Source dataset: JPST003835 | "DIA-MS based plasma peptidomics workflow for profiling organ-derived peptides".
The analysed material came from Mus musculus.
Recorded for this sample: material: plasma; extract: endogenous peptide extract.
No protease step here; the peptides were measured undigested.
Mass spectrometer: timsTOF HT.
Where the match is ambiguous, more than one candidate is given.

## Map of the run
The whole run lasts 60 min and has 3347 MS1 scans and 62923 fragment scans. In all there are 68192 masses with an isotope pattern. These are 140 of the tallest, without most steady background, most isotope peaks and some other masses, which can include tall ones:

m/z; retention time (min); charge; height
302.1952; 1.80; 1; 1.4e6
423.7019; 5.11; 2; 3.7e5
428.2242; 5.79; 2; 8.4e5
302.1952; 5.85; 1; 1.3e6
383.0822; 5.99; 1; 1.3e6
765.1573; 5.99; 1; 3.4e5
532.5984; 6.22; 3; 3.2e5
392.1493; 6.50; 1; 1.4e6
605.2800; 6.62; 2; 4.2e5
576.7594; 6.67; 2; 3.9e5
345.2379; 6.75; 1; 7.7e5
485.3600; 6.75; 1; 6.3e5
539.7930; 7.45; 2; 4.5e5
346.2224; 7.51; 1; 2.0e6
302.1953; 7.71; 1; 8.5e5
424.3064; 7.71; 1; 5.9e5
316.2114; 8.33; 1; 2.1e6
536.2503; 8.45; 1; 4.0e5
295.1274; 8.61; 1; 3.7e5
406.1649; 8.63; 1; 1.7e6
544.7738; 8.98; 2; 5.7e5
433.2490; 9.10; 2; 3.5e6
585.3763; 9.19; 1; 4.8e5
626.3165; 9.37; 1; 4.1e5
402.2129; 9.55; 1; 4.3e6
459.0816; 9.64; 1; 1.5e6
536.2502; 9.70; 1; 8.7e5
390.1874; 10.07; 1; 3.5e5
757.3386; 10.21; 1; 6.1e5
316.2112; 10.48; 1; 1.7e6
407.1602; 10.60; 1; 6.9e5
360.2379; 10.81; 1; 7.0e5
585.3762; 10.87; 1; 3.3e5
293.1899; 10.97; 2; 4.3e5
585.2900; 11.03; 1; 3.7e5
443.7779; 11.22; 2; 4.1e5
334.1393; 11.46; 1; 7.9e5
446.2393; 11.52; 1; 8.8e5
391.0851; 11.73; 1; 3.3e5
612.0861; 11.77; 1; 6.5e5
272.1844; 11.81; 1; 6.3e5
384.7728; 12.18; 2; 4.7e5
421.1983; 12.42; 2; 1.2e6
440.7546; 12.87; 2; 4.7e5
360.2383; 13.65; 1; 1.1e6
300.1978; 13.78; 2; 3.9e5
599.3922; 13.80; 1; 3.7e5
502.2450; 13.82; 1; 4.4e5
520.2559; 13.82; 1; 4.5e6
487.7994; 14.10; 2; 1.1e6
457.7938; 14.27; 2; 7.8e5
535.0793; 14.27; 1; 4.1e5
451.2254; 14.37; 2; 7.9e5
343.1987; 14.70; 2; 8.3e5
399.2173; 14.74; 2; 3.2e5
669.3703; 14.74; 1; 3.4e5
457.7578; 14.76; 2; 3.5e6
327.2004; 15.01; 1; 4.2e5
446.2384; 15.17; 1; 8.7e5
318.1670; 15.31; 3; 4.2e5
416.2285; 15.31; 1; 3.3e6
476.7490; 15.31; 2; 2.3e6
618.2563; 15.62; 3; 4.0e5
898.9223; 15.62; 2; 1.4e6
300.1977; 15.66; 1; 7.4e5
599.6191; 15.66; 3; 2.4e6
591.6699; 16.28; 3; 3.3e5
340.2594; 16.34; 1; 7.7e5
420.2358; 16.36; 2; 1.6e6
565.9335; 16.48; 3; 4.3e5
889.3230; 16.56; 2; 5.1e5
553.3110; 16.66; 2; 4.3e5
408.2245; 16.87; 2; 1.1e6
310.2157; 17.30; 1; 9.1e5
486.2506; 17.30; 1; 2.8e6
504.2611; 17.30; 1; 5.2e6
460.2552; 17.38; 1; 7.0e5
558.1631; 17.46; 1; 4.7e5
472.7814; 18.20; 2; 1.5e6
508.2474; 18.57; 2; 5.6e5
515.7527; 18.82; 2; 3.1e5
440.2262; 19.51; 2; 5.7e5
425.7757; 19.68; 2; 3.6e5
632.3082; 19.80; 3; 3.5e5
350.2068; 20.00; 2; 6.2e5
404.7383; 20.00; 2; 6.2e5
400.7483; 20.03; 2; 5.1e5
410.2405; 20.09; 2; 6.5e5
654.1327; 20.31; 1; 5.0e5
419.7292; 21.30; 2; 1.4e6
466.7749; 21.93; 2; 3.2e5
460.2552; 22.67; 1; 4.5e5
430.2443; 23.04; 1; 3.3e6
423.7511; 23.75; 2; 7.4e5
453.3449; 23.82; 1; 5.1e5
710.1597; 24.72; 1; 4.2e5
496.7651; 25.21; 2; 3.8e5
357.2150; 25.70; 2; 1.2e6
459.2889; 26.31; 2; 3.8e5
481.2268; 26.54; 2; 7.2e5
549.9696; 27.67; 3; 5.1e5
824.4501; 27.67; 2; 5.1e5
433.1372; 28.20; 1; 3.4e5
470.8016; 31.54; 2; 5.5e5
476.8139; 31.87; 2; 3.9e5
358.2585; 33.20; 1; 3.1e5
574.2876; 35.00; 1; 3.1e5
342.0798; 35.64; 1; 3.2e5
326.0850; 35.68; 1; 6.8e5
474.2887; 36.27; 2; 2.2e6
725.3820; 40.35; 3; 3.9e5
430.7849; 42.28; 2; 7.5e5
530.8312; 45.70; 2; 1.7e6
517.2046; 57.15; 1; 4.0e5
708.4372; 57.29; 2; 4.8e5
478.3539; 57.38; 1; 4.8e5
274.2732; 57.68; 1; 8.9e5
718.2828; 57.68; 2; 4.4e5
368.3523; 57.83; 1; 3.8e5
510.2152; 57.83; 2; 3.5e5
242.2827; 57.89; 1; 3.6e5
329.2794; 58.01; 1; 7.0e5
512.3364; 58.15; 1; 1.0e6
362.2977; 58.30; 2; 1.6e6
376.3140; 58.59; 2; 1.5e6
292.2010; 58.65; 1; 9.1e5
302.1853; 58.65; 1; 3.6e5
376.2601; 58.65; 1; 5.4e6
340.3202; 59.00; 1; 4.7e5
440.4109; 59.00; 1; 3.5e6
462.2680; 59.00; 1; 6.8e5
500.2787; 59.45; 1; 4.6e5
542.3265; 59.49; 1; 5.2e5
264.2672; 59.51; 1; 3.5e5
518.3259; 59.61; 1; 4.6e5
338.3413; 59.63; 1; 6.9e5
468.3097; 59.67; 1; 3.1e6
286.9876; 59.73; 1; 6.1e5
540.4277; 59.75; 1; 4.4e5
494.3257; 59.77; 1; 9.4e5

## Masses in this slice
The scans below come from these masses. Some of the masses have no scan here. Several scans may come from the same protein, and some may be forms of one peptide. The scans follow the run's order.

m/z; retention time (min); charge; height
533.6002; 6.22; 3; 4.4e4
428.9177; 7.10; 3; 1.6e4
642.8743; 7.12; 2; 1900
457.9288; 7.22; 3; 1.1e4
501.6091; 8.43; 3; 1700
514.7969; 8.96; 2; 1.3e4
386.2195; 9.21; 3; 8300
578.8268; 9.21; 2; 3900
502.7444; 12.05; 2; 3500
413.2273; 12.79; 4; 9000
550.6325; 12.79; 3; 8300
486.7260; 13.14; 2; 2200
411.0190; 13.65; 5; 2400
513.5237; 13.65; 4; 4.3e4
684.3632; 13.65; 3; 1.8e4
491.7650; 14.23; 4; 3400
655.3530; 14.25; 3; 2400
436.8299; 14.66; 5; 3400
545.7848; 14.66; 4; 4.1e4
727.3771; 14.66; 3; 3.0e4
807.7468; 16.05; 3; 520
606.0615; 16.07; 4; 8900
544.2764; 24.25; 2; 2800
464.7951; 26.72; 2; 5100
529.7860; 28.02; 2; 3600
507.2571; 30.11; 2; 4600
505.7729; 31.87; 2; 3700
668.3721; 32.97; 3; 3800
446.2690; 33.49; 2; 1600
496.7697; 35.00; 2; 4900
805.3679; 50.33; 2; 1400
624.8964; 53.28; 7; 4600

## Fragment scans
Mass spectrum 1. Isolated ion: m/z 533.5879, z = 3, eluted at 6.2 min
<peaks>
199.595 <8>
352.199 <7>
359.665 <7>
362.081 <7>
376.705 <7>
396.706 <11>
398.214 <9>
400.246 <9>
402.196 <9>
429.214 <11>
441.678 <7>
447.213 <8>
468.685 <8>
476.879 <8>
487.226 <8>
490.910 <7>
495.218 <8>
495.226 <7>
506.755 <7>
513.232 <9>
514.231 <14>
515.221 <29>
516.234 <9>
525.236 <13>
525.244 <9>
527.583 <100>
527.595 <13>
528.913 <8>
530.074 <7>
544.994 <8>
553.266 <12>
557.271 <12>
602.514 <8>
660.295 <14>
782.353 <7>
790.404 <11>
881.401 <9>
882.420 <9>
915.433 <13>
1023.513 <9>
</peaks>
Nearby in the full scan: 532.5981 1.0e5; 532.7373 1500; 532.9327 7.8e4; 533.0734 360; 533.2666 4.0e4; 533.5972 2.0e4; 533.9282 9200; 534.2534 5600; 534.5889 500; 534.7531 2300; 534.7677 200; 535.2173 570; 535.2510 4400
Matches:
1) ESDKAFMSKQEGNK | low
Protein: Osteocalcin (Bglap, P86546) (or a close relative), if the peptide is right
Annotation:
| m/z | ion |
|---|---|
| 447.213 | y4 |
| 790.404 | y7 |
| 429.214 | y4-H2O |
| 557.271 | y5-H2O |
| 513.232 | b5-H2O |
| 660.295 | b6-H2O |
| 527.583 | p-H2O^3+ |
| 402.196 | int SDKA |

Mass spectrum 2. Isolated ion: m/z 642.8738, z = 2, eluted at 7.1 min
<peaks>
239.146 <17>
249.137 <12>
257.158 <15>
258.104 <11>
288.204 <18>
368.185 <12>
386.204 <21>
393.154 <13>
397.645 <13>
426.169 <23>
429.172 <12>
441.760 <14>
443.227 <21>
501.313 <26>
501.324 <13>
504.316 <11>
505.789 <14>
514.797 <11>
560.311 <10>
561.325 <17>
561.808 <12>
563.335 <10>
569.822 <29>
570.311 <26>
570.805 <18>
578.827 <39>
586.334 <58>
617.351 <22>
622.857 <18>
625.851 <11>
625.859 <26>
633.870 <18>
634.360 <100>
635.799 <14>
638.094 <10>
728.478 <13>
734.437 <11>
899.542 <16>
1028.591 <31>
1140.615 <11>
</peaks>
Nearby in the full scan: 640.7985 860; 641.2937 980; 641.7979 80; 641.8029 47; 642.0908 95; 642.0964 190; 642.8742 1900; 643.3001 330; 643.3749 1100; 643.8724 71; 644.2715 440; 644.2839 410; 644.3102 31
Matches:
1) KQEGNKVVNRL | very high
Protein: Osteocalcin (Bglap, P86546) (or a close relative)
Annotation:
| m/z | ion |
|---|---|
| 288.204 | y2 |
| 501.313 | y4 |
| 728.478 | y6 |
| 899.542 | y8 |
| 1028.591 | y9 |
| 514.797 | y9^2+ |
| 578.827 | y10^2+ |
| 257.158 | b2 |
| 386.204 | b3 |
| 443.227 | b4 |
| 441.760 | y8-NH3^2+ |
| 505.789 | y9-H2O^2+ |
| 569.822 | y10-H2O^2+ |
| 570.311 | y10-NH3^2+ |
| 633.870 | p-H2O^2+ |
| 634.360 | p-NH3^2+ |
| 429.172 | int QEGN |

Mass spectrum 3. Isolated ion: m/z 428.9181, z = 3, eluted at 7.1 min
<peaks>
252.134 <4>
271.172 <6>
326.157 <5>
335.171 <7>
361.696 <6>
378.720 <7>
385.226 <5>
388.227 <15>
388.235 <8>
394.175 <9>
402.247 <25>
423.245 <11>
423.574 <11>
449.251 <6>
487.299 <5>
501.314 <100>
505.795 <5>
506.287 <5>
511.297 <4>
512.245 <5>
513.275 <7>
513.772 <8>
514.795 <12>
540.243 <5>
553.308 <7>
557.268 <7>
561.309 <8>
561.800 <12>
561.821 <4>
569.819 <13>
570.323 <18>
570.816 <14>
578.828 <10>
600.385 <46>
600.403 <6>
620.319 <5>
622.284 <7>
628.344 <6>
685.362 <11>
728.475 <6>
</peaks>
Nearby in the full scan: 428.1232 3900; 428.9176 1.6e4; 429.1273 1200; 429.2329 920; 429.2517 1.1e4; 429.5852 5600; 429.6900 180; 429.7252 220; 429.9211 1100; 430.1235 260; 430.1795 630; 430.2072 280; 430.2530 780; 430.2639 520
Same neutral mass as scan 2, in a different charge state and at about the same time. Shared peaks include scan 2's y4, y6, y9^2+ and y10^2+.
Matches:
1) KQEGNKVVNRL | very high
Protein: Osteocalcin (Bglap, P86546) (or a close relative)
Annotation:
| m/z | ion |
|---|---|
| 402.247 | y3 |
| 501.314 | y4 |
| 600.385 | y5 |
| 728.475 | y6 |
| 514.795 | y9^2+ |
| 578.828 | y10^2+ |
| 557.268 | b5 |
| 685.362 | b6 |
| 271.172 | y2-NH3 |
| 385.226 | y3-NH3 |
| 505.795 | y9-H2O^2+ |
| 506.287 | y9-NH3^2+ |
| 569.819 | y10-H2O^2+ |
| 540.243 | b5-NH3 |
| 423.245 | p-NH3^3+ |

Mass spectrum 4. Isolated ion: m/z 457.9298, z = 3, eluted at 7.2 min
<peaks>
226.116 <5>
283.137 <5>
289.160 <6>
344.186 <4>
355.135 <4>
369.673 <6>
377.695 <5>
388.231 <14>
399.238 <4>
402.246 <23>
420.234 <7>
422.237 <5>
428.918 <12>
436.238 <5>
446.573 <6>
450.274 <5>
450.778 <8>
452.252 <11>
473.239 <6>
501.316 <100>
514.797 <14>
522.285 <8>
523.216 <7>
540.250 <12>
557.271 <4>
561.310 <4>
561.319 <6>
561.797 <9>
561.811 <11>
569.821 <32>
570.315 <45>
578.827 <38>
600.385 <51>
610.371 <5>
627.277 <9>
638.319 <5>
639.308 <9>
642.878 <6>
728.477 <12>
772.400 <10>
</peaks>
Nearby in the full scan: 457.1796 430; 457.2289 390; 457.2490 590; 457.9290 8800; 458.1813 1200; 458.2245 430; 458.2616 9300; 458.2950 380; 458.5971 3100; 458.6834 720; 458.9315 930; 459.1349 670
Relative to scan 2, this peptide measures about 87.03 Da heavier. Recurring here: scan 2's y4, y6, y9^2+ and y10^2+. Moved by the same mass: that scan's b3 to 473.239 (b4 here).
Matches:
1) SKQEGNKVVNRL | very high
Protein: Osteocalcin (Bglap, P86546) (or a close relative)
Annotation:
| m/z | ion |
|---|---|
| 402.246 | y3 |
| 501.316 | y4 |
| 600.385 | y5 |
| 728.477 | y6 |
| 450.274 | y8^2+ |
| 514.797 | y9^2+ |
| 578.827 | y10^2+ |
| 642.878 | y11^2+ |
| 428.918 | y11^3+ |
| 473.239 | b4 |
| 772.400 | b7 |
| 436.238 | b8^2+ |
| 569.821 | y10-H2O^2+ |
| 570.315 | y10-NH3^2+ |
| 627.277 | b6-NH3 |
| 377.695 | b7-H2O^2+ |
| 452.252 | p-NH3^3+ |
| 399.238 | int GNKV |

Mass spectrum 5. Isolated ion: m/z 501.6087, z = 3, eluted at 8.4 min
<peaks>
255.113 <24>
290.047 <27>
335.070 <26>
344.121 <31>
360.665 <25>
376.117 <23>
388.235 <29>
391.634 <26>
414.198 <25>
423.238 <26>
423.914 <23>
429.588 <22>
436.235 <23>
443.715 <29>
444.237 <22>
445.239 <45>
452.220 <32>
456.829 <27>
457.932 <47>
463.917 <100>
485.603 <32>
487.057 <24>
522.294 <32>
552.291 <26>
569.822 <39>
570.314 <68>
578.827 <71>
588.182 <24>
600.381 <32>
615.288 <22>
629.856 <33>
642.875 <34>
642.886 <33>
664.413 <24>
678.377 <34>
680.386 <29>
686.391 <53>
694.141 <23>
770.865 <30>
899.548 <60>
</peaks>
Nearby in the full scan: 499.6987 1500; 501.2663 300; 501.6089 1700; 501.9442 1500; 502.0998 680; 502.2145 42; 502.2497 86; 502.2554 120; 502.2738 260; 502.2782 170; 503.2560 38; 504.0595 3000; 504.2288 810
Relative to scan 4, the neutral mass is about 131.04 Da heavier. The peaks in common include that scan's y5, y10^2+ and y11^2+.
Matches:
1) MSKQEGNKVVNRL | high
Protein: Osteocalcin (Bglap, P86546) (or a close relative)
Annotation:
| m/z | ion |
|---|---|
| 600.381 | y5 |
| 899.548 | y8 |
| 578.827 | y10^2+ |
| 642.875 | y11^2+ |
| 686.391 | y12^2+ |
| 457.932 | y12^3+ |
| 452.220 | b8^2+ |
| 569.822 | y10-H2O^2+ |
| 570.314 | y10-NH3^2+ |
| 443.715 | b8-NH3^2+ |

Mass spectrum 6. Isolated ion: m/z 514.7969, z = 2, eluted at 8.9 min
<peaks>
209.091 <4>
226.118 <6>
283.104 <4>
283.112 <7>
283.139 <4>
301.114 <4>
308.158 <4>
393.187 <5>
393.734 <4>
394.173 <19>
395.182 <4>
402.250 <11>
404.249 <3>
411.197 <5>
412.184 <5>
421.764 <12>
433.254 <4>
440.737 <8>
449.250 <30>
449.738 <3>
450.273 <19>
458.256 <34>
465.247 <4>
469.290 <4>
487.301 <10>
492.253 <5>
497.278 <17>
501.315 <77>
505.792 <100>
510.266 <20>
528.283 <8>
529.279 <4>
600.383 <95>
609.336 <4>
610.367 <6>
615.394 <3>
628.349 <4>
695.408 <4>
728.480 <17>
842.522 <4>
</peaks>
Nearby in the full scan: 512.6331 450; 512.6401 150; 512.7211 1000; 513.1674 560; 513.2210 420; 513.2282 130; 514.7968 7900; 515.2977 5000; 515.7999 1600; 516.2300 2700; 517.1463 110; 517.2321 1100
Compared with scan 3, the neutral mass is about 256.15 Da lighter. The peaks in common include that scan's y3, y4, y5 and y6. Moved by the same mass: scan 3's b5 to 301.114 (b3 here).
Matches:
1) EGNKVVNRL | very high
Protein: Osteocalcin (Bglap, P86546) (or a close relative)
Annotation:
| m/z | ion |
|---|---|
| 402.250 | y3 |
| 501.315 | y4 |
| 600.383 | y5 |
| 728.480 | y6 |
| 842.522 | y7 |
| 421.764 | y7^2+ |
| 450.273 | y8^2+ |
| 301.114 | b3 |
| 528.283 | b5 |
| 449.250 | b8^2+ |
| 283.104 | b3-H2O |
| 411.197 | b4-H2O |
| 412.184 | b4-NH3 |
| 510.266 | b5-H2O |
| 609.336 | b6-H2O |
| 440.737 | b8-NH3^2+ |
| 505.792 | p-H2O^2+ |
| 469.290 | int VVNR |

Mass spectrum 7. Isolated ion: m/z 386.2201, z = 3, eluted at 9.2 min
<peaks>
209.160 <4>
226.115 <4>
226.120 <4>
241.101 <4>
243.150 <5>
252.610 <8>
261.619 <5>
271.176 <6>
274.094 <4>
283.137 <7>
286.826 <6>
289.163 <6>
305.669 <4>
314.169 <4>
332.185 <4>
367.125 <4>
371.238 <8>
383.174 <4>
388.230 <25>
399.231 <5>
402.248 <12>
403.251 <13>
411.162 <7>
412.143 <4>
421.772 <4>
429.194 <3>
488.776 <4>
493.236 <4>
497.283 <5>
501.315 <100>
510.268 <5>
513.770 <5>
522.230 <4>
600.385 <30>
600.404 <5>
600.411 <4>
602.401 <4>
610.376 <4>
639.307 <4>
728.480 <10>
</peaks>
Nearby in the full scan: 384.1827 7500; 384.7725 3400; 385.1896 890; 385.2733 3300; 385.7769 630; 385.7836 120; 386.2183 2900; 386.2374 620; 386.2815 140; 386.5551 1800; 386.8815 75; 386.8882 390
Relative to scan 6, the neutral mass is about 128.06 Da heavier. Shared peaks include scan 6's y3, y4, y5 and y6.
Matches:
1) QEGNKVVNRL | very high
Protein: Osteocalcin (Bglap, P86546) (or a close relative)
Annotation:
| m/z | ion |
|---|---|
| 402.248 | y3 |
| 501.315 | y4 |
| 600.385 | y5 |
| 728.480 | y6 |
| 271.176 | y2-NH3 |
| 411.162 | b4-H2O |
| 639.307 | b6-NH3 |

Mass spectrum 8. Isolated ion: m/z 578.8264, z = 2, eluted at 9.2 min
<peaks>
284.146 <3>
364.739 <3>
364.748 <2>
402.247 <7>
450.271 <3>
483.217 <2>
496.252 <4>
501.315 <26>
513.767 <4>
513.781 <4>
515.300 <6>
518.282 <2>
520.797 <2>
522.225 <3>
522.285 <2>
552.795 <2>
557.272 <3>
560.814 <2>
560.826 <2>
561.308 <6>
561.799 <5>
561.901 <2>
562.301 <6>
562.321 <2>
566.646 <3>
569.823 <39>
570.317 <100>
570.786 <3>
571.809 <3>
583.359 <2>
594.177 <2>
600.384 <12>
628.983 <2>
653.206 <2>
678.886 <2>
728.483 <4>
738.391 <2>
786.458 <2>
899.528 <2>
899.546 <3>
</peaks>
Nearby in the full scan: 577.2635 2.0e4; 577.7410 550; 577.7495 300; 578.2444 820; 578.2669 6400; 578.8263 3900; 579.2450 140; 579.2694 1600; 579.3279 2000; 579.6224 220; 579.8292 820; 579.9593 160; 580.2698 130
Same neutral mass as scan 7, at another charge and at about the same time. Shared peaks include that scan's y3, y4, y5 and y6.
Matches:
1) QEGNKVVNRL | very high
Protein: Osteocalcin (Bglap, P86546) (or a close relative)
Annotation:
| m/z | ion |
|---|---|
| 402.247 | y3 |
| 501.315 | y4 |
| 600.384 | y5 |
| 728.483 | y6 |
| 364.739 | y6^2+ |
| 899.546 | y8 |
| 450.271 | y8^2+ |
| 557.272 | b5 |
| 583.359 | y5-NH3 |
| 738.391 | b7-NH3 |
| 569.823 | p-H2O^2+ |
| 570.317 | p-NH3^2+ |

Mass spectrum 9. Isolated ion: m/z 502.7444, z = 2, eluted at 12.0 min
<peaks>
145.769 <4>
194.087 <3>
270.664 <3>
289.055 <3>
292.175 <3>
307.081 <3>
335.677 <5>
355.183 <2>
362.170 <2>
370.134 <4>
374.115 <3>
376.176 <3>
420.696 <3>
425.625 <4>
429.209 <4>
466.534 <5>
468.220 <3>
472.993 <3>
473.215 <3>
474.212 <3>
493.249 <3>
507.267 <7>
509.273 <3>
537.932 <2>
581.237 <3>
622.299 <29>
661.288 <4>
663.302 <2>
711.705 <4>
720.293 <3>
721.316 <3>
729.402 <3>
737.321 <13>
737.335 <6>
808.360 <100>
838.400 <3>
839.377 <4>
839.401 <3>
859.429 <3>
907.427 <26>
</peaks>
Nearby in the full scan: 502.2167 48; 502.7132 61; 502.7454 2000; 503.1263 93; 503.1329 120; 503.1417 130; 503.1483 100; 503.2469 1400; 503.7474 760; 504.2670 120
Matches:
1) PVADDRNAF | very high
Protein: Acidic mammalian chitinase (Chia, Q91XA9)
Annotation:
| m/z | ion |
|---|---|
| 507.267 | y4 |
| 622.299 | y5 |
| 737.321 | y6 |
| 808.360 | y7 |
| 907.427 | y8 |
| 839.401 | b8 |
| 720.293 | y6-NH3 |
| 376.176 | b7-NH3^2+ |

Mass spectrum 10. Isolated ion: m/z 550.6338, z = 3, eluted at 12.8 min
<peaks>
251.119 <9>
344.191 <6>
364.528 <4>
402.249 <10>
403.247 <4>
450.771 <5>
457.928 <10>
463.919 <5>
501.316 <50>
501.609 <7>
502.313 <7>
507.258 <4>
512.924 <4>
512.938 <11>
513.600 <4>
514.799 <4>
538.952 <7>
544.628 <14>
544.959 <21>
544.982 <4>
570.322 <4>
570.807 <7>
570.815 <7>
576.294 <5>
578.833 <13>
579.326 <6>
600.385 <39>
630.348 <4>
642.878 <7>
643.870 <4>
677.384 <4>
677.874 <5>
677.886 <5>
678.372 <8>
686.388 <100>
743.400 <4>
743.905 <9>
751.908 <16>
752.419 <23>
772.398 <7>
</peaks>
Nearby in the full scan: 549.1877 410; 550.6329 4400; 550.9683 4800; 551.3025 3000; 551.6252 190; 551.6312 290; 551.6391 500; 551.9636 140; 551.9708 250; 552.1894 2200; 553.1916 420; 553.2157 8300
Against scan 5, the neutral mass is about 147.08 Da heavier. Shared peaks include that scan's y5, y10^2+, y11^2+, y12^2+ and y12^3+.
Matches:
1) FMSKQEGNKVVNRL | very high
Protein: Osteocalcin (Bglap, P86546) (or a close relative)
Annotation:
| m/z | ion |
|---|---|
| 402.249 | y3 |
| 501.316 | y4 |
| 600.385 | y5 |
| 514.799 | y9^2+ |
| 578.833 | y10^2+ |
| 642.878 | y11^2+ |
| 686.388 | y12^2+ |
| 457.928 | y12^3+ |
| 751.908 | y13^2+ |
| 501.609 | y13^3+ |
| 570.322 | y10-NH3^2+ |
| 677.384 | y12-H2O^2+ |
| 677.874 | y12-NH3^2+ |
| 743.400 | y13-NH3^2+ |
| 251.119 | a2 |
| 544.628 | p-H2O^3+ |
| 544.959 | p-NH3^3+ |
| 677.886 | y12-H2O^2+ isotope |

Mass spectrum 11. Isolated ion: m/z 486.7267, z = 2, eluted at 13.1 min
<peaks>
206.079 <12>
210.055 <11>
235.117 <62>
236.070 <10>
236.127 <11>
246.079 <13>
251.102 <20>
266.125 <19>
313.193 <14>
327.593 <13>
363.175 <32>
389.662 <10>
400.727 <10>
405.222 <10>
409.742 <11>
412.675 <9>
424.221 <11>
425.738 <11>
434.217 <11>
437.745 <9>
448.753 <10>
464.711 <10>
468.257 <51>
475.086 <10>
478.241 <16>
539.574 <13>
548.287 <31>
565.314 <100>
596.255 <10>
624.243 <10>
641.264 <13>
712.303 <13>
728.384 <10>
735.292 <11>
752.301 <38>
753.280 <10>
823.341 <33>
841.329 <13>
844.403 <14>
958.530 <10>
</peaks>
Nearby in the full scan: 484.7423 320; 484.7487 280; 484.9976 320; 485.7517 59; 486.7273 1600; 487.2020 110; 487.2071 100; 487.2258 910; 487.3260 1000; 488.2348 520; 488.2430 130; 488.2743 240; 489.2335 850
Matches:
1) EDYPHQAL | high
Protein: 3222402P14Rik protein (Ppp2r3a, B2RXC8)
Annotation:
| m/z | ion |
|---|---|
| 468.257 | y4 |
| 565.314 | y5 |
| 728.384 | y6 |
| 548.287 | y5-NH3 |
| 624.243 | b5-H2O |
| 752.301 | b6-H2O |
| 753.280 | b6-NH3 |
| 823.341 | b7-H2O |
| 363.175 | int PHQ |
| 434.217 | int PHQA |

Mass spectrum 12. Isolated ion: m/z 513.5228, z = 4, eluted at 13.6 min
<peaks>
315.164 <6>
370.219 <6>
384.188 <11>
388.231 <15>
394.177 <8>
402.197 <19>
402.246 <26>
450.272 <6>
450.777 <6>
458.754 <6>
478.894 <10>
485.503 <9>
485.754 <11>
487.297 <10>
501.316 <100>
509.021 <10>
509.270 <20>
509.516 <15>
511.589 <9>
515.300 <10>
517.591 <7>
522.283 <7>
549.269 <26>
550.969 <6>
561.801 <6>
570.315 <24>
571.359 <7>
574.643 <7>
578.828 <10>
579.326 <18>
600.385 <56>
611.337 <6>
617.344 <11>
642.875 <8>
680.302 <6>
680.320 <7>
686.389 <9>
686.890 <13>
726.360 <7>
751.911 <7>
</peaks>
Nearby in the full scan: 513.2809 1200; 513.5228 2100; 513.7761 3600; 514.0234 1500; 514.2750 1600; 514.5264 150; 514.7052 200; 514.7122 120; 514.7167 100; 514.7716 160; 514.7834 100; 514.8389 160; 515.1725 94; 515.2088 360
Against scan 10, the neutral mass is about 401.18 Da heavier. The peaks in common include that scan's y3, y4, y5, y10^2+, y11^2+, y12^2+ and y13^2+.
Matches:
1) SDKAFMSKQEGNKVVNRL | very high
Protein: Osteocalcin (Bglap, P86546) (or a close relative)
Annotation:
| m/z | ion |
|---|---|
| 402.246 | y3 |
| 501.316 | y4 |
| 600.385 | y5 |
| 450.272 | y8^2+ |
| 578.828 | y10^2+ |
| 642.875 | y11^2+ |
| 686.389 | y12^2+ |
| 751.911 | y13^2+ |
| 402.197 | b4 |
| 549.269 | b5 |
| 680.302 | b6 |
| 726.360 | b13^2+ |
| 517.591 | b14^3+ |
| 570.315 | y10-NH3^2+ |
| 384.188 | b4-H2O |
| 509.021 | p-H2O^4+ |
| 509.270 | p-NH3^4+ |
| 370.219 | int VNR |
| 450.777 | y8^2+ isotope |
| 509.516 | p-NH3^4+ isotope |
| 686.890 | y12^2+ isotope |

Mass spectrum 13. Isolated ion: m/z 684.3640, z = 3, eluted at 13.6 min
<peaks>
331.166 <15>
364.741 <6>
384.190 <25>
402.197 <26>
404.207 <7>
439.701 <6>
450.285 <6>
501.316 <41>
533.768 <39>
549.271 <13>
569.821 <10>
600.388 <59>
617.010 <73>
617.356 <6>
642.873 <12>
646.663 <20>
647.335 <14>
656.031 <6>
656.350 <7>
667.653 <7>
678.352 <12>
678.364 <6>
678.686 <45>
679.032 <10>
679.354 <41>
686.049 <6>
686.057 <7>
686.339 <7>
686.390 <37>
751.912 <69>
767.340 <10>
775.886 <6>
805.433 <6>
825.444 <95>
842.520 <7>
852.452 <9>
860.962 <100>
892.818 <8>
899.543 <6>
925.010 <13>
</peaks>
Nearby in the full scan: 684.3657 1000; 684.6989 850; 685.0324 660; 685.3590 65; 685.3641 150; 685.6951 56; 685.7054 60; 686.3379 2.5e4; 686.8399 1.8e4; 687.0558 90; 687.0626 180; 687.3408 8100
The same neutral mass as scan 12, at another charge and at about the same time. Recurring here: scan 12's b4, b5, y4, y5, y11^2+, y12^2+ and y13^2+.
Matches:
1) SDKAFMSKQEGNKVVNRL | very high
Protein: Osteocalcin (Bglap, P86546) (or a close relative)
Annotation:
| m/z | ion |
|---|---|
| 501.316 | y4 |
| 600.388 | y5 |
| 364.741 | y6^2+ |
| 842.520 | y7 |
| 899.543 | y8 |
| 642.873 | y11^2+ |
| 686.390 | y12^2+ |
| 751.912 | y13^2+ |
| 825.444 | y14^2+ |
| 860.962 | y15^2+ |
| 925.010 | y16^2+ |
| 617.010 | y16^3+ |
| 331.166 | b3 |
| 402.197 | b4 |
| 549.271 | b5 |
| 767.340 | b7 |
| 775.886 | b14^2+ |
| 569.821 | y10-H2O^2+ |
| 852.452 | y15-NH3^2+ |
| 384.190 | b4-H2O |
| 678.364 | p-H2O^3+ |
| 678.686 | p-NH3^3+ |

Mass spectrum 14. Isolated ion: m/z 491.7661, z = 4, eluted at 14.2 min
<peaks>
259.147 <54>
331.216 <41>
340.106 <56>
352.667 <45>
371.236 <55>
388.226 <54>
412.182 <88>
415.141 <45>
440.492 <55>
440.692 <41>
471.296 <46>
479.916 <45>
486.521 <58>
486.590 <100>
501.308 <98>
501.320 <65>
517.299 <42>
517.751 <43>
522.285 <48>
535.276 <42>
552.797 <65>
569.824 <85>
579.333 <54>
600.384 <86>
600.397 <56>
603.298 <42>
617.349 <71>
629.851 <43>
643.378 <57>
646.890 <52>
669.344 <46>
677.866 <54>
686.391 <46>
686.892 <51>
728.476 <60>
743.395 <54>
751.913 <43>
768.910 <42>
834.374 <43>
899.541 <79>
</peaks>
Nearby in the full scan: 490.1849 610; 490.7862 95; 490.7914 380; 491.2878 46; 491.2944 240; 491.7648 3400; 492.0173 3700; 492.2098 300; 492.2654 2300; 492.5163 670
Against scan 12, this peptide measures about 87.03 Da lighter. Recurring here: scan 12's y4, y5, y12^2+ and y13^2+.
Matches:
1) DKAFMSKQEGNKVVNRL | high
Protein: Osteocalcin (Bglap, P86546) (or a close relative)
Annotation:
| m/z | ion |
|---|---|
| 501.320 | y4 |
| 600.384 | y5 |
| 728.476 | y6 |
| 899.541 | y8 |
| 686.391 | y12^2+ |
| 751.913 | y13^2+ |
| 569.824 | y10-H2O^2+ |
| 677.866 | y12-NH3^2+ |
| 743.395 | y13-NH3^2+ |
| 686.892 | y12^2+ isotope |

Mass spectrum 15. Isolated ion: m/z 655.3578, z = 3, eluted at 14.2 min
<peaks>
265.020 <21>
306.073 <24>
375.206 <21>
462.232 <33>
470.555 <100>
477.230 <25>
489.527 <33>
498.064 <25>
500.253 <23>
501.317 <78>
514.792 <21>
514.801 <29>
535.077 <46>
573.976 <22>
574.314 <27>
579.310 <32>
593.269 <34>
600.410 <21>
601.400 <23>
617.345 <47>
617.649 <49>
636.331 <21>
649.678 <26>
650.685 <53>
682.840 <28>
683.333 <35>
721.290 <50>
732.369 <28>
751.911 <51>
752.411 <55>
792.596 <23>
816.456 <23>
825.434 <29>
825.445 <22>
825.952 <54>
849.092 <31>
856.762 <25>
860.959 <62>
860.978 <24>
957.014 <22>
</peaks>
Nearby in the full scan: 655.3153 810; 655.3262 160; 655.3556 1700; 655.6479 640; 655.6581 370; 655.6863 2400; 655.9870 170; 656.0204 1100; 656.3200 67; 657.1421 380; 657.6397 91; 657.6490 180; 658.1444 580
Against scan 12, this peptide measures about 87.01 Da lighter. Shared peaks include that scan's y4 and y13^2+. Shifted by that mass, divided by the ion's charge: scan 12's b13^2+ to 682.840 (b12^2+ here).
Matches:
1) DKAFMSKQEGNKVVNRL | high
Protein: Osteocalcin (Bglap, P86546) (or a close relative)
Annotation:
| m/z | ion |
|---|---|
| 501.317 | y4 |
| 514.792 | y9^2+ |
| 751.911 | y13^2+ |
| 825.445 | y14^2+ |
| 860.959 | y15^2+ |
| 574.314 | y15^3+ |
| 462.232 | b4 |
| 593.269 | b5 |
| 682.840 | b12^2+ |
| 732.369 | b13^2+ |
| 649.678 | p-NH3^3+ |
| 752.411 | y13^2+ isotope |

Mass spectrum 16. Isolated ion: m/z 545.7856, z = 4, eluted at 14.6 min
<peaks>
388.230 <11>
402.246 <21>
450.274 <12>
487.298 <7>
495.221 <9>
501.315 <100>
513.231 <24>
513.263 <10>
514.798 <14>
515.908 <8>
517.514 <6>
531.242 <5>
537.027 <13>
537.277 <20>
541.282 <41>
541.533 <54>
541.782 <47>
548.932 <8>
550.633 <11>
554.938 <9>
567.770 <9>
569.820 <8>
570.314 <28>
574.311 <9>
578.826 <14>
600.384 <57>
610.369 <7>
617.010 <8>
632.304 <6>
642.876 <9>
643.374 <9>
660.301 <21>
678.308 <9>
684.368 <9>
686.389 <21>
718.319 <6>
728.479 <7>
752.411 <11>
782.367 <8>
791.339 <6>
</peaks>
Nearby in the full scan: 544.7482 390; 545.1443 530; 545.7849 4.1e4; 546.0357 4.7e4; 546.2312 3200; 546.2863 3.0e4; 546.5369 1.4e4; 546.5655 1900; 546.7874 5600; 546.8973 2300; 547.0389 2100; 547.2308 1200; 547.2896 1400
Compared with scan 13, this peptide measures about 129.04 Da heavier. Recurring here: scan 13's y4, y5, y11^2+, y12^2+ and y16^3+. Moved by the same mass: that scan's b4 to 531.242 (b5 here), b5 to 678.308 (b6 here).
Matches:
1) ESDKAFMSKQEGNKVVNRL | very high
Protein: Osteocalcin (Bglap, P86546) (or a close relative)
Annotation:
| m/z | ion |
|---|---|
| 402.246 | y3 |
| 501.315 | y4 |
| 600.384 | y5 |
| 728.479 | y6 |
| 450.274 | y8^2+ |
| 514.798 | y9^2+ |
| 578.826 | y10^2+ |
| 642.876 | y11^2+ |
| 686.389 | y12^2+ |
| 550.633 | y14^3+ |
| 574.311 | y15^3+ |
| 617.010 | y16^3+ |
| 684.368 | y18^3+ |
| 531.242 | b5 |
| 678.308 | b6 |
| 569.820 | y10-H2O^2+ |
| 570.314 | y10-NH3^2+ |
| 513.231 | b5-H2O |
| 660.301 | b6-H2O |
| 791.339 | b7-H2O |
| 567.770 | b10-H2O^2+ |
| 718.319 | b13-NH3^2+ |
| 782.367 | b14-NH3^2+ |
| 541.282 | p-H2O^4+ |
| 541.533 | p-NH3^4+ |
| 541.782 | p-NH3^4+ isotope |
| 643.374 | y11^2+ isotope |

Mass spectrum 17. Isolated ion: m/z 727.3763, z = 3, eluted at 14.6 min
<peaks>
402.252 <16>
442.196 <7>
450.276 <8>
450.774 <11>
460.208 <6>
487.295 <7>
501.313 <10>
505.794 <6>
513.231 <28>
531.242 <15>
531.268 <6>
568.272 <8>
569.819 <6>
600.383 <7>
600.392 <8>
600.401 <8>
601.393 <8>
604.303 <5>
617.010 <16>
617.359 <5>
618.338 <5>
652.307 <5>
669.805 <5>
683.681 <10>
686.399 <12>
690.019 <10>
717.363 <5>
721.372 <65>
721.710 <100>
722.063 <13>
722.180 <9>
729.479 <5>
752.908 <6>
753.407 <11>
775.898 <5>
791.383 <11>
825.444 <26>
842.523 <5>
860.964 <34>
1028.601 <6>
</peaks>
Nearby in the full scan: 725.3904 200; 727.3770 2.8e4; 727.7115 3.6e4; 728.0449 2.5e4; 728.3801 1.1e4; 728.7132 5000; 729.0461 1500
The same neutral mass as scan 16, at another charge and at about the same time. The peaks in common include that scan's b5, y3, y4, y5, y8^2+, y12^2+ and y16^3+.
Matches:
1) ESDKAFMSKQEGNKVVNRL | very high
Protein: Osteocalcin (Bglap, P86546) (or a close relative)
Annotation:
| m/z | ion |
|---|---|
| 402.252 | y3 |
| 501.313 | y4 |
| 600.383 | y5 |
| 842.523 | y7 |
| 450.276 | y8^2+ |
| 1028.601 | y9 |
| 686.399 | y12^2+ |
| 825.444 | y14^2+ |
| 860.964 | y15^2+ |
| 617.010 | y16^3+ |
| 460.208 | b4 |
| 531.242 | b5 |
| 669.805 | b12^2+ |
| 505.794 | y9-H2O^2+ |
| 569.819 | y10-H2O^2+ |
| 442.196 | b4-H2O |
| 513.231 | b5-H2O |
| 721.372 | p-H2O^3+ |
| 721.710 | p-NH3^3+ |

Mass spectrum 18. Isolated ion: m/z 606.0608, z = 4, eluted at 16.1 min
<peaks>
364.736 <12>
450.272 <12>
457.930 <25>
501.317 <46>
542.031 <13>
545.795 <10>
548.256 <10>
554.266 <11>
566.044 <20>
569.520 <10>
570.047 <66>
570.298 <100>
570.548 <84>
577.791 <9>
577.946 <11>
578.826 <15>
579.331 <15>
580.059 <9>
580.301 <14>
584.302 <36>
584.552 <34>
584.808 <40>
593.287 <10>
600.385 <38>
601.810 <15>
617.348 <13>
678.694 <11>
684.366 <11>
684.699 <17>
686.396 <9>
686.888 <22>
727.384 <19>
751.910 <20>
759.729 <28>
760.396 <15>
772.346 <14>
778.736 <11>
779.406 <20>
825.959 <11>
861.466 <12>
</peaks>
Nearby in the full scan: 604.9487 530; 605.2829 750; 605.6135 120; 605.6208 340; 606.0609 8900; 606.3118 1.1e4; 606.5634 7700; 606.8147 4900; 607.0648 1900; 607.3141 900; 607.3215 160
Against scan 16, the neutral mass is about 241.10 Da heavier. The peaks in common include scan 16's y4, y5, y8^2+, y10^2+, y12^2+ and y18^3+. Moved by the same mass: that scan's b5 to 772.346 (b8 here).
Matches:
1) SGPESDKAFMSKQEGNKVVNRL | very high
Protein: Osteocalcin (Bglap, P86546) (or a close relative)
Annotation:
| m/z | ion |
|---|---|
| 501.317 | y4 |
| 600.385 | y5 |
| 450.272 | y8^2+ |
| 578.826 | y10^2+ |
| 686.396 | y12^2+ |
| 457.930 | y12^3+ |
| 751.910 | y13^2+ |
| 684.366 | y18^3+ |
| 727.384 | y19^3+ |
| 759.729 | y20^3+ |
| 570.047 | y20^4+ |
| 778.736 | y21^3+ |
| 584.302 | y21^4+ |
| 772.346 | b8 |
| 601.810 | p-NH3^4+ |
| 570.298 | y20^4+ isotope |
| 570.548 | y20^4+ 2nd isotope |
| 579.331 | y10^2+ isotope |
| 584.552 | y21^4+ isotope |
| 584.808 | y21^4+ 2nd isotope |
| 684.699 | y18^3+ isotope |

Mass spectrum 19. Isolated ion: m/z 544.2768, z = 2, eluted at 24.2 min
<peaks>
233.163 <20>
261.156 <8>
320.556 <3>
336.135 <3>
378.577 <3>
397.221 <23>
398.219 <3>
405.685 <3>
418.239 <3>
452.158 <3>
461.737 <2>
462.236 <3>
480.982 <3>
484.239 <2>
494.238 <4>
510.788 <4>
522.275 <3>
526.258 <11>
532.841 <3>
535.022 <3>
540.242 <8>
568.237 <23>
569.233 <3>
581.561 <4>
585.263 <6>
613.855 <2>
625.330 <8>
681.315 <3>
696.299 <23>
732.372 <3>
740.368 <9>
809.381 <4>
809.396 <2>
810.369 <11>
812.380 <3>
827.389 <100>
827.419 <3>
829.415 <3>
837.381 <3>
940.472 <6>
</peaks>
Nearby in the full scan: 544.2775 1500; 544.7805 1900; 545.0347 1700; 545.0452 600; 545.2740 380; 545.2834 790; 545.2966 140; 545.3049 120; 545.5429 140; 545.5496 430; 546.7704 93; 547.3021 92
Matches:
1) FISDVEHQL | very high
Protein: Tripartite motif-containing protein 12A (Trim12a, Q99PQ1)
Annotation:
| m/z | ion |
|---|---|
| 397.221 | y3 |
| 526.258 | y4 |
| 625.330 | y5 |
| 740.368 | y6 |
| 827.389 | y7 |
| 940.472 | y8 |
| 261.156 | b2 |
| 809.381 | y7-H2O |
| 461.737 | y8-H2O^2+ |
| 810.369 | b7-H2O |
| 405.685 | b7-H2O^2+ |
| 233.163 | a2 |
| 494.238 | int VEHQ |
| 462.236 | y8-H2O^2+ isotope |

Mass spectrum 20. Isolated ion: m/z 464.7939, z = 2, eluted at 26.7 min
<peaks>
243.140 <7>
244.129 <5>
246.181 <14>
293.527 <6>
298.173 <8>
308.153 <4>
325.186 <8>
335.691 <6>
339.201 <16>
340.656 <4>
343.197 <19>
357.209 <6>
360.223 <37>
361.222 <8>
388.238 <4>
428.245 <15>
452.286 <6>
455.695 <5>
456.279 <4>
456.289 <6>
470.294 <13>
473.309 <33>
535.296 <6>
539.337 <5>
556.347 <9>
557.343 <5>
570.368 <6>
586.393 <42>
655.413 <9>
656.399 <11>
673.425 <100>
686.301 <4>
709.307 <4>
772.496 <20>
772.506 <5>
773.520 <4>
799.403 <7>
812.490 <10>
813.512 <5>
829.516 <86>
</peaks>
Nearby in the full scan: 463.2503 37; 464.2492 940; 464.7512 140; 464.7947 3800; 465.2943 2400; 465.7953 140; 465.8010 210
Matches:
1) VGVSLINKV | very high
Protein: Vacuolar protein sorting 13D (Vps13d, B1ART2)
Annotation:
| m/z | ion |
|---|---|
| 246.181 | y2 |
| 360.223 | y3 |
| 473.309 | y4 |
| 586.393 | y5 |
| 673.425 | y6 |
| 772.496 | y7 |
| 829.516 | y8 |
| 343.197 | b4 |
| 456.279 | b5 |
| 655.413 | y6-H2O |
| 656.399 | y6-NH3 |
| 812.490 | y8-NH3 |
| 325.186 | b4-H2O |
| 244.129 | int GVS |

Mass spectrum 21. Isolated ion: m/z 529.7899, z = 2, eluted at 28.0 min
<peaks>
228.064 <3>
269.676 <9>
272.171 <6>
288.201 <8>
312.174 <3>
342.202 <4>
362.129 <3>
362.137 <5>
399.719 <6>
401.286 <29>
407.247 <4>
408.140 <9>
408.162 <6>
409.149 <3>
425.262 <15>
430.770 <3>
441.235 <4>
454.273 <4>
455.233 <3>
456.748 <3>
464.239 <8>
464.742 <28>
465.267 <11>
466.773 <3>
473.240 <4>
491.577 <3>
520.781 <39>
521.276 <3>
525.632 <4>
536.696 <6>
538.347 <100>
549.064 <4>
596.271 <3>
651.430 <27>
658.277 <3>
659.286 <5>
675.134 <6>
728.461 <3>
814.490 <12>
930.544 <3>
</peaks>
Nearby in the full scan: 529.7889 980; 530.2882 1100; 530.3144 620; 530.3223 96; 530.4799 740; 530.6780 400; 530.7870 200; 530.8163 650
Matches:
1) EDYIHIRI | high
Protein: Eukaryotic translation initiation factor 1b (Eif1b, Q9CXU9) (or a close relative)
Annotation:
| m/z | ion |
|---|---|
| 288.201 | y2 |
| 401.286 | y3 |
| 538.347 | y4 |
| 269.676 | y4^2+ |
| 651.430 | y5 |
| 814.490 | y6 |
| 465.267 | y7^2+ |
| 408.140 | b3 |
| 658.277 | b5 |
| 464.239 | b7^2+ |
| 456.748 | y7-NH3^2+ |
| 455.233 | b7-H2O^2+ |
| 520.781 | p-H2O^2+ |
| 521.276 | p-NH3^2+ |

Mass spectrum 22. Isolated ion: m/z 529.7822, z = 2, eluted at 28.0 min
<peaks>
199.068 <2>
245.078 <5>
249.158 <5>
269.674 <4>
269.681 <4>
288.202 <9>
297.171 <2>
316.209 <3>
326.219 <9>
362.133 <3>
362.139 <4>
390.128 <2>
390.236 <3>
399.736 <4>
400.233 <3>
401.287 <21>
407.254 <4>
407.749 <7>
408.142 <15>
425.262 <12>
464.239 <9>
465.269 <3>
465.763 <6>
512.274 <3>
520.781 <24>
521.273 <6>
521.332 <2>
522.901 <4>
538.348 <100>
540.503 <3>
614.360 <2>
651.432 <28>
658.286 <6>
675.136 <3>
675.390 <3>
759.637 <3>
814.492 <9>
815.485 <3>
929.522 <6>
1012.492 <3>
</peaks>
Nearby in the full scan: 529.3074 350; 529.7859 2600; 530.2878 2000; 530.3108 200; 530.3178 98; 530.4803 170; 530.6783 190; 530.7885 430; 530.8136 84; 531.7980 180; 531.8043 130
Same precursor as scan 21 and at about the same time. Recurring here: that scan's b7^2+, y2, y3, y4, y4^2+, y5, y6 and y7^2+.
Matches:
1) EDYIHIRI | high
Protein: Eukaryotic translation initiation factor 1b (Eif1b, Q9CXU9) (or a close relative)
Annotation:
| m/z | ion |
|---|---|
| 288.202 | y2 |
| 401.287 | y3 |
| 538.348 | y4 |
| 269.674 | y4^2+ |
| 651.432 | y5 |
| 326.219 | y5^2+ |
| 814.492 | y6 |
| 407.749 | y6^2+ |
| 929.522 | y7 |
| 465.269 | y7^2+ |
| 245.078 | b2 |
| 408.142 | b3 |
| 658.286 | b5 |
| 464.239 | b7^2+ |
| 390.128 | b3-H2O |
| 520.781 | p-H2O^2+ |
| 521.273 | p-NH3^2+ |
| 407.254 | int HIR |

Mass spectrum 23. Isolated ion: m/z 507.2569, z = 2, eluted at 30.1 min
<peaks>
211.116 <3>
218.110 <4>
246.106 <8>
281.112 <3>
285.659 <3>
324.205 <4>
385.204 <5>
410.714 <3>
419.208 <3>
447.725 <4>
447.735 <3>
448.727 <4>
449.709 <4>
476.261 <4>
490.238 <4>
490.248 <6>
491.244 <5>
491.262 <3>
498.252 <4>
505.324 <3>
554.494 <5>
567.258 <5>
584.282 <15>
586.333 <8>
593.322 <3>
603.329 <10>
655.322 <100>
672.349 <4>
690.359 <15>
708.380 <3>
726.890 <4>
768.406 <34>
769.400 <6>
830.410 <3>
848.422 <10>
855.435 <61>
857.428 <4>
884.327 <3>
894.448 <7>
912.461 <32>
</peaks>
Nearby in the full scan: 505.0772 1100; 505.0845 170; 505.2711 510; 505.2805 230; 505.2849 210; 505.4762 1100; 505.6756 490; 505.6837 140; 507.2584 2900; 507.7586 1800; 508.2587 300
Matches:
1) TGSLARFDF | very high
Protein: Vacuolar protein sorting 13D (Vps13d, B1ART2)
Annotation:
| m/z | ion |
|---|---|
| 281.112 | y2 |
| 584.282 | y4 |
| 655.322 | y5 |
| 768.406 | y6 |
| 855.435 | y7 |
| 912.461 | y8 |
| 246.106 | b3 |
| 586.333 | b6 |
| 848.422 | b8 |
| 567.258 | y4-NH3 |
| 419.208 | y7-H2O^2+ |
| 894.448 | y8-H2O |
| 447.725 | y8-H2O^2+ |
| 830.410 | b8-H2O |
| 218.110 | a3 |
| 498.252 | p-H2O^2+ |
| 490.238 | int ARFD |

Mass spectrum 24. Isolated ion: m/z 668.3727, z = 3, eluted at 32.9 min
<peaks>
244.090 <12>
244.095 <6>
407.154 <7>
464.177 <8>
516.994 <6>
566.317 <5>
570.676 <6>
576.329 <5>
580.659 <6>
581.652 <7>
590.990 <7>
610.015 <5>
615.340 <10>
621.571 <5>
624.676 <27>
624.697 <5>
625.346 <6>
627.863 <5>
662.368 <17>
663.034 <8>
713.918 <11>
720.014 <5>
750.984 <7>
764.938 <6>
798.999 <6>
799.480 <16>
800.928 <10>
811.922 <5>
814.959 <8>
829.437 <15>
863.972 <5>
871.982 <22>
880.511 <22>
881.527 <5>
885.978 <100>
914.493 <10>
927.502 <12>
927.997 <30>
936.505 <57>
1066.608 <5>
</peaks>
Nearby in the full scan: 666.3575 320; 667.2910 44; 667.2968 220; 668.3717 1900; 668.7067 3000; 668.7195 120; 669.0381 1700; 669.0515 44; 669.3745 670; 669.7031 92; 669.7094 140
Matches:
1) DQYGLKTAYKRIYGITI | very high
Protein: Osteocalcin (Bglap, P86546) (or a close relative)
Annotation:
| m/z | ion |
|---|---|
| 566.317 | y5 |
| 713.918 | y12^2+ |
| 880.511 | y15^2+ |
| 244.095 | b2 |
| 407.154 | b3 |
| 464.177 | b4 |
| 800.928 | b13^2+ |
| 829.437 | b14^2+ |
| 885.978 | b15^2+ |
| 936.505 | b16^2+ |
| 871.982 | y15-NH3^2+ |
| 927.502 | b16-H2O^2+ |
| 927.997 | b16-NH3^2+ |
| 662.368 | p-H2O^3+ |

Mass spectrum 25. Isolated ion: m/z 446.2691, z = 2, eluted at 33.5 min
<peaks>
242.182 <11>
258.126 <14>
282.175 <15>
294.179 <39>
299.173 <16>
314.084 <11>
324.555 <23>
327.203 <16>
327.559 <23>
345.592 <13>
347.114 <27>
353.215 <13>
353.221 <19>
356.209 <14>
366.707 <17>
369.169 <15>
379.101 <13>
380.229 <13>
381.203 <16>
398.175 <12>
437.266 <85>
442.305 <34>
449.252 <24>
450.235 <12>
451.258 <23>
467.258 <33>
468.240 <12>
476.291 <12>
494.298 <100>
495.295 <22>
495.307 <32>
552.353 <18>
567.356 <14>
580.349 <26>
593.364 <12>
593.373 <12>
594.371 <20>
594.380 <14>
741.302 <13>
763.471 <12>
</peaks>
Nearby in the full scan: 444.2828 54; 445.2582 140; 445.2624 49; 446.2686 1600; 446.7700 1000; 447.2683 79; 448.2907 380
Matches:
1) QGLVSLKF | very high
Protein: Vacuolar protein sorting 13D (Vps13d, B1ART2)
Annotation:
| m/z | ion |
|---|---|
| 294.179 | y2 |
| 494.298 | y4 |
| 593.364 | y5 |
| 763.471 | y7 |
| 299.173 | b3 |
| 476.291 | y4-H2O |
| 380.229 | b4-H2O |
| 467.258 | b5-H2O |
| 468.240 | b5-NH3 |
| 580.349 | b6-H2O |
| 437.266 | p-H2O^2+ |

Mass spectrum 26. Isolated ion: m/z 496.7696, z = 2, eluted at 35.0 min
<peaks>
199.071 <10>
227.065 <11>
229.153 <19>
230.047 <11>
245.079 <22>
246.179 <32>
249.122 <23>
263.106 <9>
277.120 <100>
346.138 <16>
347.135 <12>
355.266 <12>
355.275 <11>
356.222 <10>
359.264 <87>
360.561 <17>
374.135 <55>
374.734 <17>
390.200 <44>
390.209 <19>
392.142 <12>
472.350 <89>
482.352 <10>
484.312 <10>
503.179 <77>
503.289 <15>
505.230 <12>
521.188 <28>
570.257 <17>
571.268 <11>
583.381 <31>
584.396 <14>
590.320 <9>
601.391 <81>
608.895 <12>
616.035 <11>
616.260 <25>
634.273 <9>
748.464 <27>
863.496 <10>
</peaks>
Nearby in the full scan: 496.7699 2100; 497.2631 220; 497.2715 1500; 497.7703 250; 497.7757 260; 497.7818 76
Matches:
1) EDFEILKV | low
2) EDFEIIKV | low
Protein: Serine/threonine-protein kinase MRCK beta (Cdc42bpb, Q7TT50) (or a close relative)
Annotation for the leading candidate:
| m/z | ion |
|---|---|
| 246.179 | y2 |
| 359.264 | y3 |
| 472.350 | y4 |
| 601.391 | y5 |
| 748.464 | y6 |
| 374.734 | y6^2+ |
| 863.496 | y7 |
| 245.079 | b2 |
| 392.142 | b3 |
| 521.188 | b4 |
| 634.273 | b5 |
| 229.153 | y2-NH3 |
| 583.381 | y5-H2O |
| 227.065 | b2-H2O |
| 374.135 | b3-H2O |
| 503.179 | b4-H2O |
| 616.260 | b5-H2O |
| 249.122 | int FE-CO |
| 277.120 | int FE |
| 390.200 | int FEI |
| 484.312 | int EILK |
| 503.289 | int FEIL |
| 505.230 | int DFEI |

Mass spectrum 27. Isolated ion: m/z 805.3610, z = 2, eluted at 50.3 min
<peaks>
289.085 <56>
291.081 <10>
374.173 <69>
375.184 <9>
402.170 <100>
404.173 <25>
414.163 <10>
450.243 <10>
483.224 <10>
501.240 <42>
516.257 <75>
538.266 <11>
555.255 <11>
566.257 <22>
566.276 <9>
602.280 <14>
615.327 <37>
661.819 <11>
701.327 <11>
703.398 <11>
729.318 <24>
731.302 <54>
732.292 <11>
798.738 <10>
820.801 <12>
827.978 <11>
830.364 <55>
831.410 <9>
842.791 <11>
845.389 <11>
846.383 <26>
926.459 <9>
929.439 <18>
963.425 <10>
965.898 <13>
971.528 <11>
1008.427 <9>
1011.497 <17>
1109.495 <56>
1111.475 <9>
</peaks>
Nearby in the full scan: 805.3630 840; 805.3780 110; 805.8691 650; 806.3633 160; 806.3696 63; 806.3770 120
Matches:
1) [+42.0106]-MDLVTYDDVHVNF | low
2) [+42.0106]-MDIVTYDDVHVNF | low
Protein: Zinc finger protein 120 (Zfp120, Q8BZW4)
Annotation for the leading candidate:
| m/z | ion |
|---|---|
| 516.257 | y4 |
| 615.327 | y5 |
| 845.389 | y7 |
| 1008.427 | y8 |
| 1109.495 | y9 |
| 555.255 | y9^2+ |
| 289.085 | b2 |
| 402.170 | b3 |
| 501.240 | b4 |
| 602.280 | b5 |
| 483.224 | b4-H2O |
| 374.173 | a3 |

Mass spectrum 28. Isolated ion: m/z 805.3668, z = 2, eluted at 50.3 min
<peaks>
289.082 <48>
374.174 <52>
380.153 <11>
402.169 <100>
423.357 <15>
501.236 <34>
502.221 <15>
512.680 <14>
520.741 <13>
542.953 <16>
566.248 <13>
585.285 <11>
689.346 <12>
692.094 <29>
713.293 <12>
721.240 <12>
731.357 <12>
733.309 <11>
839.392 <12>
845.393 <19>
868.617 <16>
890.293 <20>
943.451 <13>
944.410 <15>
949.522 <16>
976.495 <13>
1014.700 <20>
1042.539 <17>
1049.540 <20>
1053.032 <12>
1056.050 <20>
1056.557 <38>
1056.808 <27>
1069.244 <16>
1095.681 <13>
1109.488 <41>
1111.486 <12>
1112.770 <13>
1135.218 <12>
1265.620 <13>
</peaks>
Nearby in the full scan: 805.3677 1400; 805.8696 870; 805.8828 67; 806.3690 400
Matches:
1) [+42.0106]-MDLVTYDDVHVNF | low
2) [+42.0106]-MDIVTYDDVHVNF | low
Protein: Zinc finger protein 120 (Zfp120, Q8BZW4)
Annotation for the leading candidate:
| m/z | ion |
|---|---|
| 1109.488 | y9 |
| 289.082 | b2 |
| 402.169 | b3 |
| 501.236 | b4 |
| 374.174 | a3 |

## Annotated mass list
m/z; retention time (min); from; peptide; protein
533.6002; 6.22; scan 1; ESDKAFMSKQEGNK (uncertain); Bglap (or a close relative), if the peptide is right
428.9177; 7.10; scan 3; KQEGNKVVNRL; Bglap (or a close relative)
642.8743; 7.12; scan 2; KQEGNKVVNRL; Bglap (or a close relative)
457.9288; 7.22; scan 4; SKQEGNKVVNRL; Bglap (or a close relative)
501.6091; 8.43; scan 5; MSKQEGNKVVNRL; Bglap (or a close relative)
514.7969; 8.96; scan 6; EGNKVVNRL; Bglap (or a close relative)
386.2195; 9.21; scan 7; QEGNKVVNRL; Bglap (or a close relative)
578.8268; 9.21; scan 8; QEGNKVVNRL; Bglap (or a close relative)
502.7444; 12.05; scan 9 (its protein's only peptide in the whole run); PVADDRNAF; Chia (rests on one peptide)
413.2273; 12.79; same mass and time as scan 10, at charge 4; FMSKQEGNKVVNRL; Bglap (or a close relative)
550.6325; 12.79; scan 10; FMSKQEGNKVVNRL; Bglap (or a close relative)
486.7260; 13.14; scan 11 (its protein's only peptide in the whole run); EDYPHQAL; Ppp2r3a (rests on one peptide)
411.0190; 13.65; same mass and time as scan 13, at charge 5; SDKAFMSKQEGNKVVNRL; Bglap (or a close relative)
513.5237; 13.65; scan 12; SDKAFMSKQEGNKVVNRL; Bglap (or a close relative)
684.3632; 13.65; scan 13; SDKAFMSKQEGNKVVNRL; Bglap (or a close relative)
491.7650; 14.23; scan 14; DKAFMSKQEGNKVVNRL; Bglap (or a close relative)
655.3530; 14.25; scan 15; DKAFMSKQEGNKVVNRL; Bglap (or a close relative)
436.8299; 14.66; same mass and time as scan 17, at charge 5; ESDKAFMSKQEGNKVVNRL; Bglap (or a close relative)
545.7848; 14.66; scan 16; ESDKAFMSKQEGNKVVNRL; Bglap (or a close relative)
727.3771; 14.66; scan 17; ESDKAFMSKQEGNKVVNRL; Bglap (or a close relative)
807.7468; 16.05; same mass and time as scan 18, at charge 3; SGPESDKAFMSKQEGNKVVNRL; Bglap (or a close relative)
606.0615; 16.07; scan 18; SGPESDKAFMSKQEGNKVVNRL; Bglap (or a close relative)
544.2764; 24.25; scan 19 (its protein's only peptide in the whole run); FISDVEHQL; Trim12a (rests on one peptide)
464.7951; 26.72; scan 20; VGVSLINKV; Vps13d
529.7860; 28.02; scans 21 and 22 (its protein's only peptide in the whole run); EDYIHIRI; Eif1b (or a close relative) (rests on one peptide)
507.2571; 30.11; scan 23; TGSLARFDF; Vps13d
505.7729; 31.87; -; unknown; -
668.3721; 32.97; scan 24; DQYGLKTAYKRIYGITI; Bglap (or a close relative)
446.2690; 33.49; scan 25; QGLVSLKF; Vps13d
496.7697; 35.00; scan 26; EDFEILKV (I or L uncertain); Cdc42bpb (or a close relative)
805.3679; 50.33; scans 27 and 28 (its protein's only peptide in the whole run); [+42.0106]-MDLVTYDDVHVNF (I or L uncertain); Zfp120 (rests on one peptide)
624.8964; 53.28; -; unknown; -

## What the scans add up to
- Scans 2, 3, 4, 5, 6, 7, 8, 10, 12, 13, 14, 15, 16, 17, 18 and 24: 11 peptides of Osteocalcin (Bglap, P86546). These scans cover residues 26-47 and 79-95 of its 95 residues. Each could also come from a close relative. Scan 1 may belong here too.
- Scans 20, 23 and 25: 3 peptides of Vacuolar protein sorting 13D (Vps13d, B1ART2). These scans cover residues 1641-1648, 2308-2316 and 3839-3847 of its 4390 residues.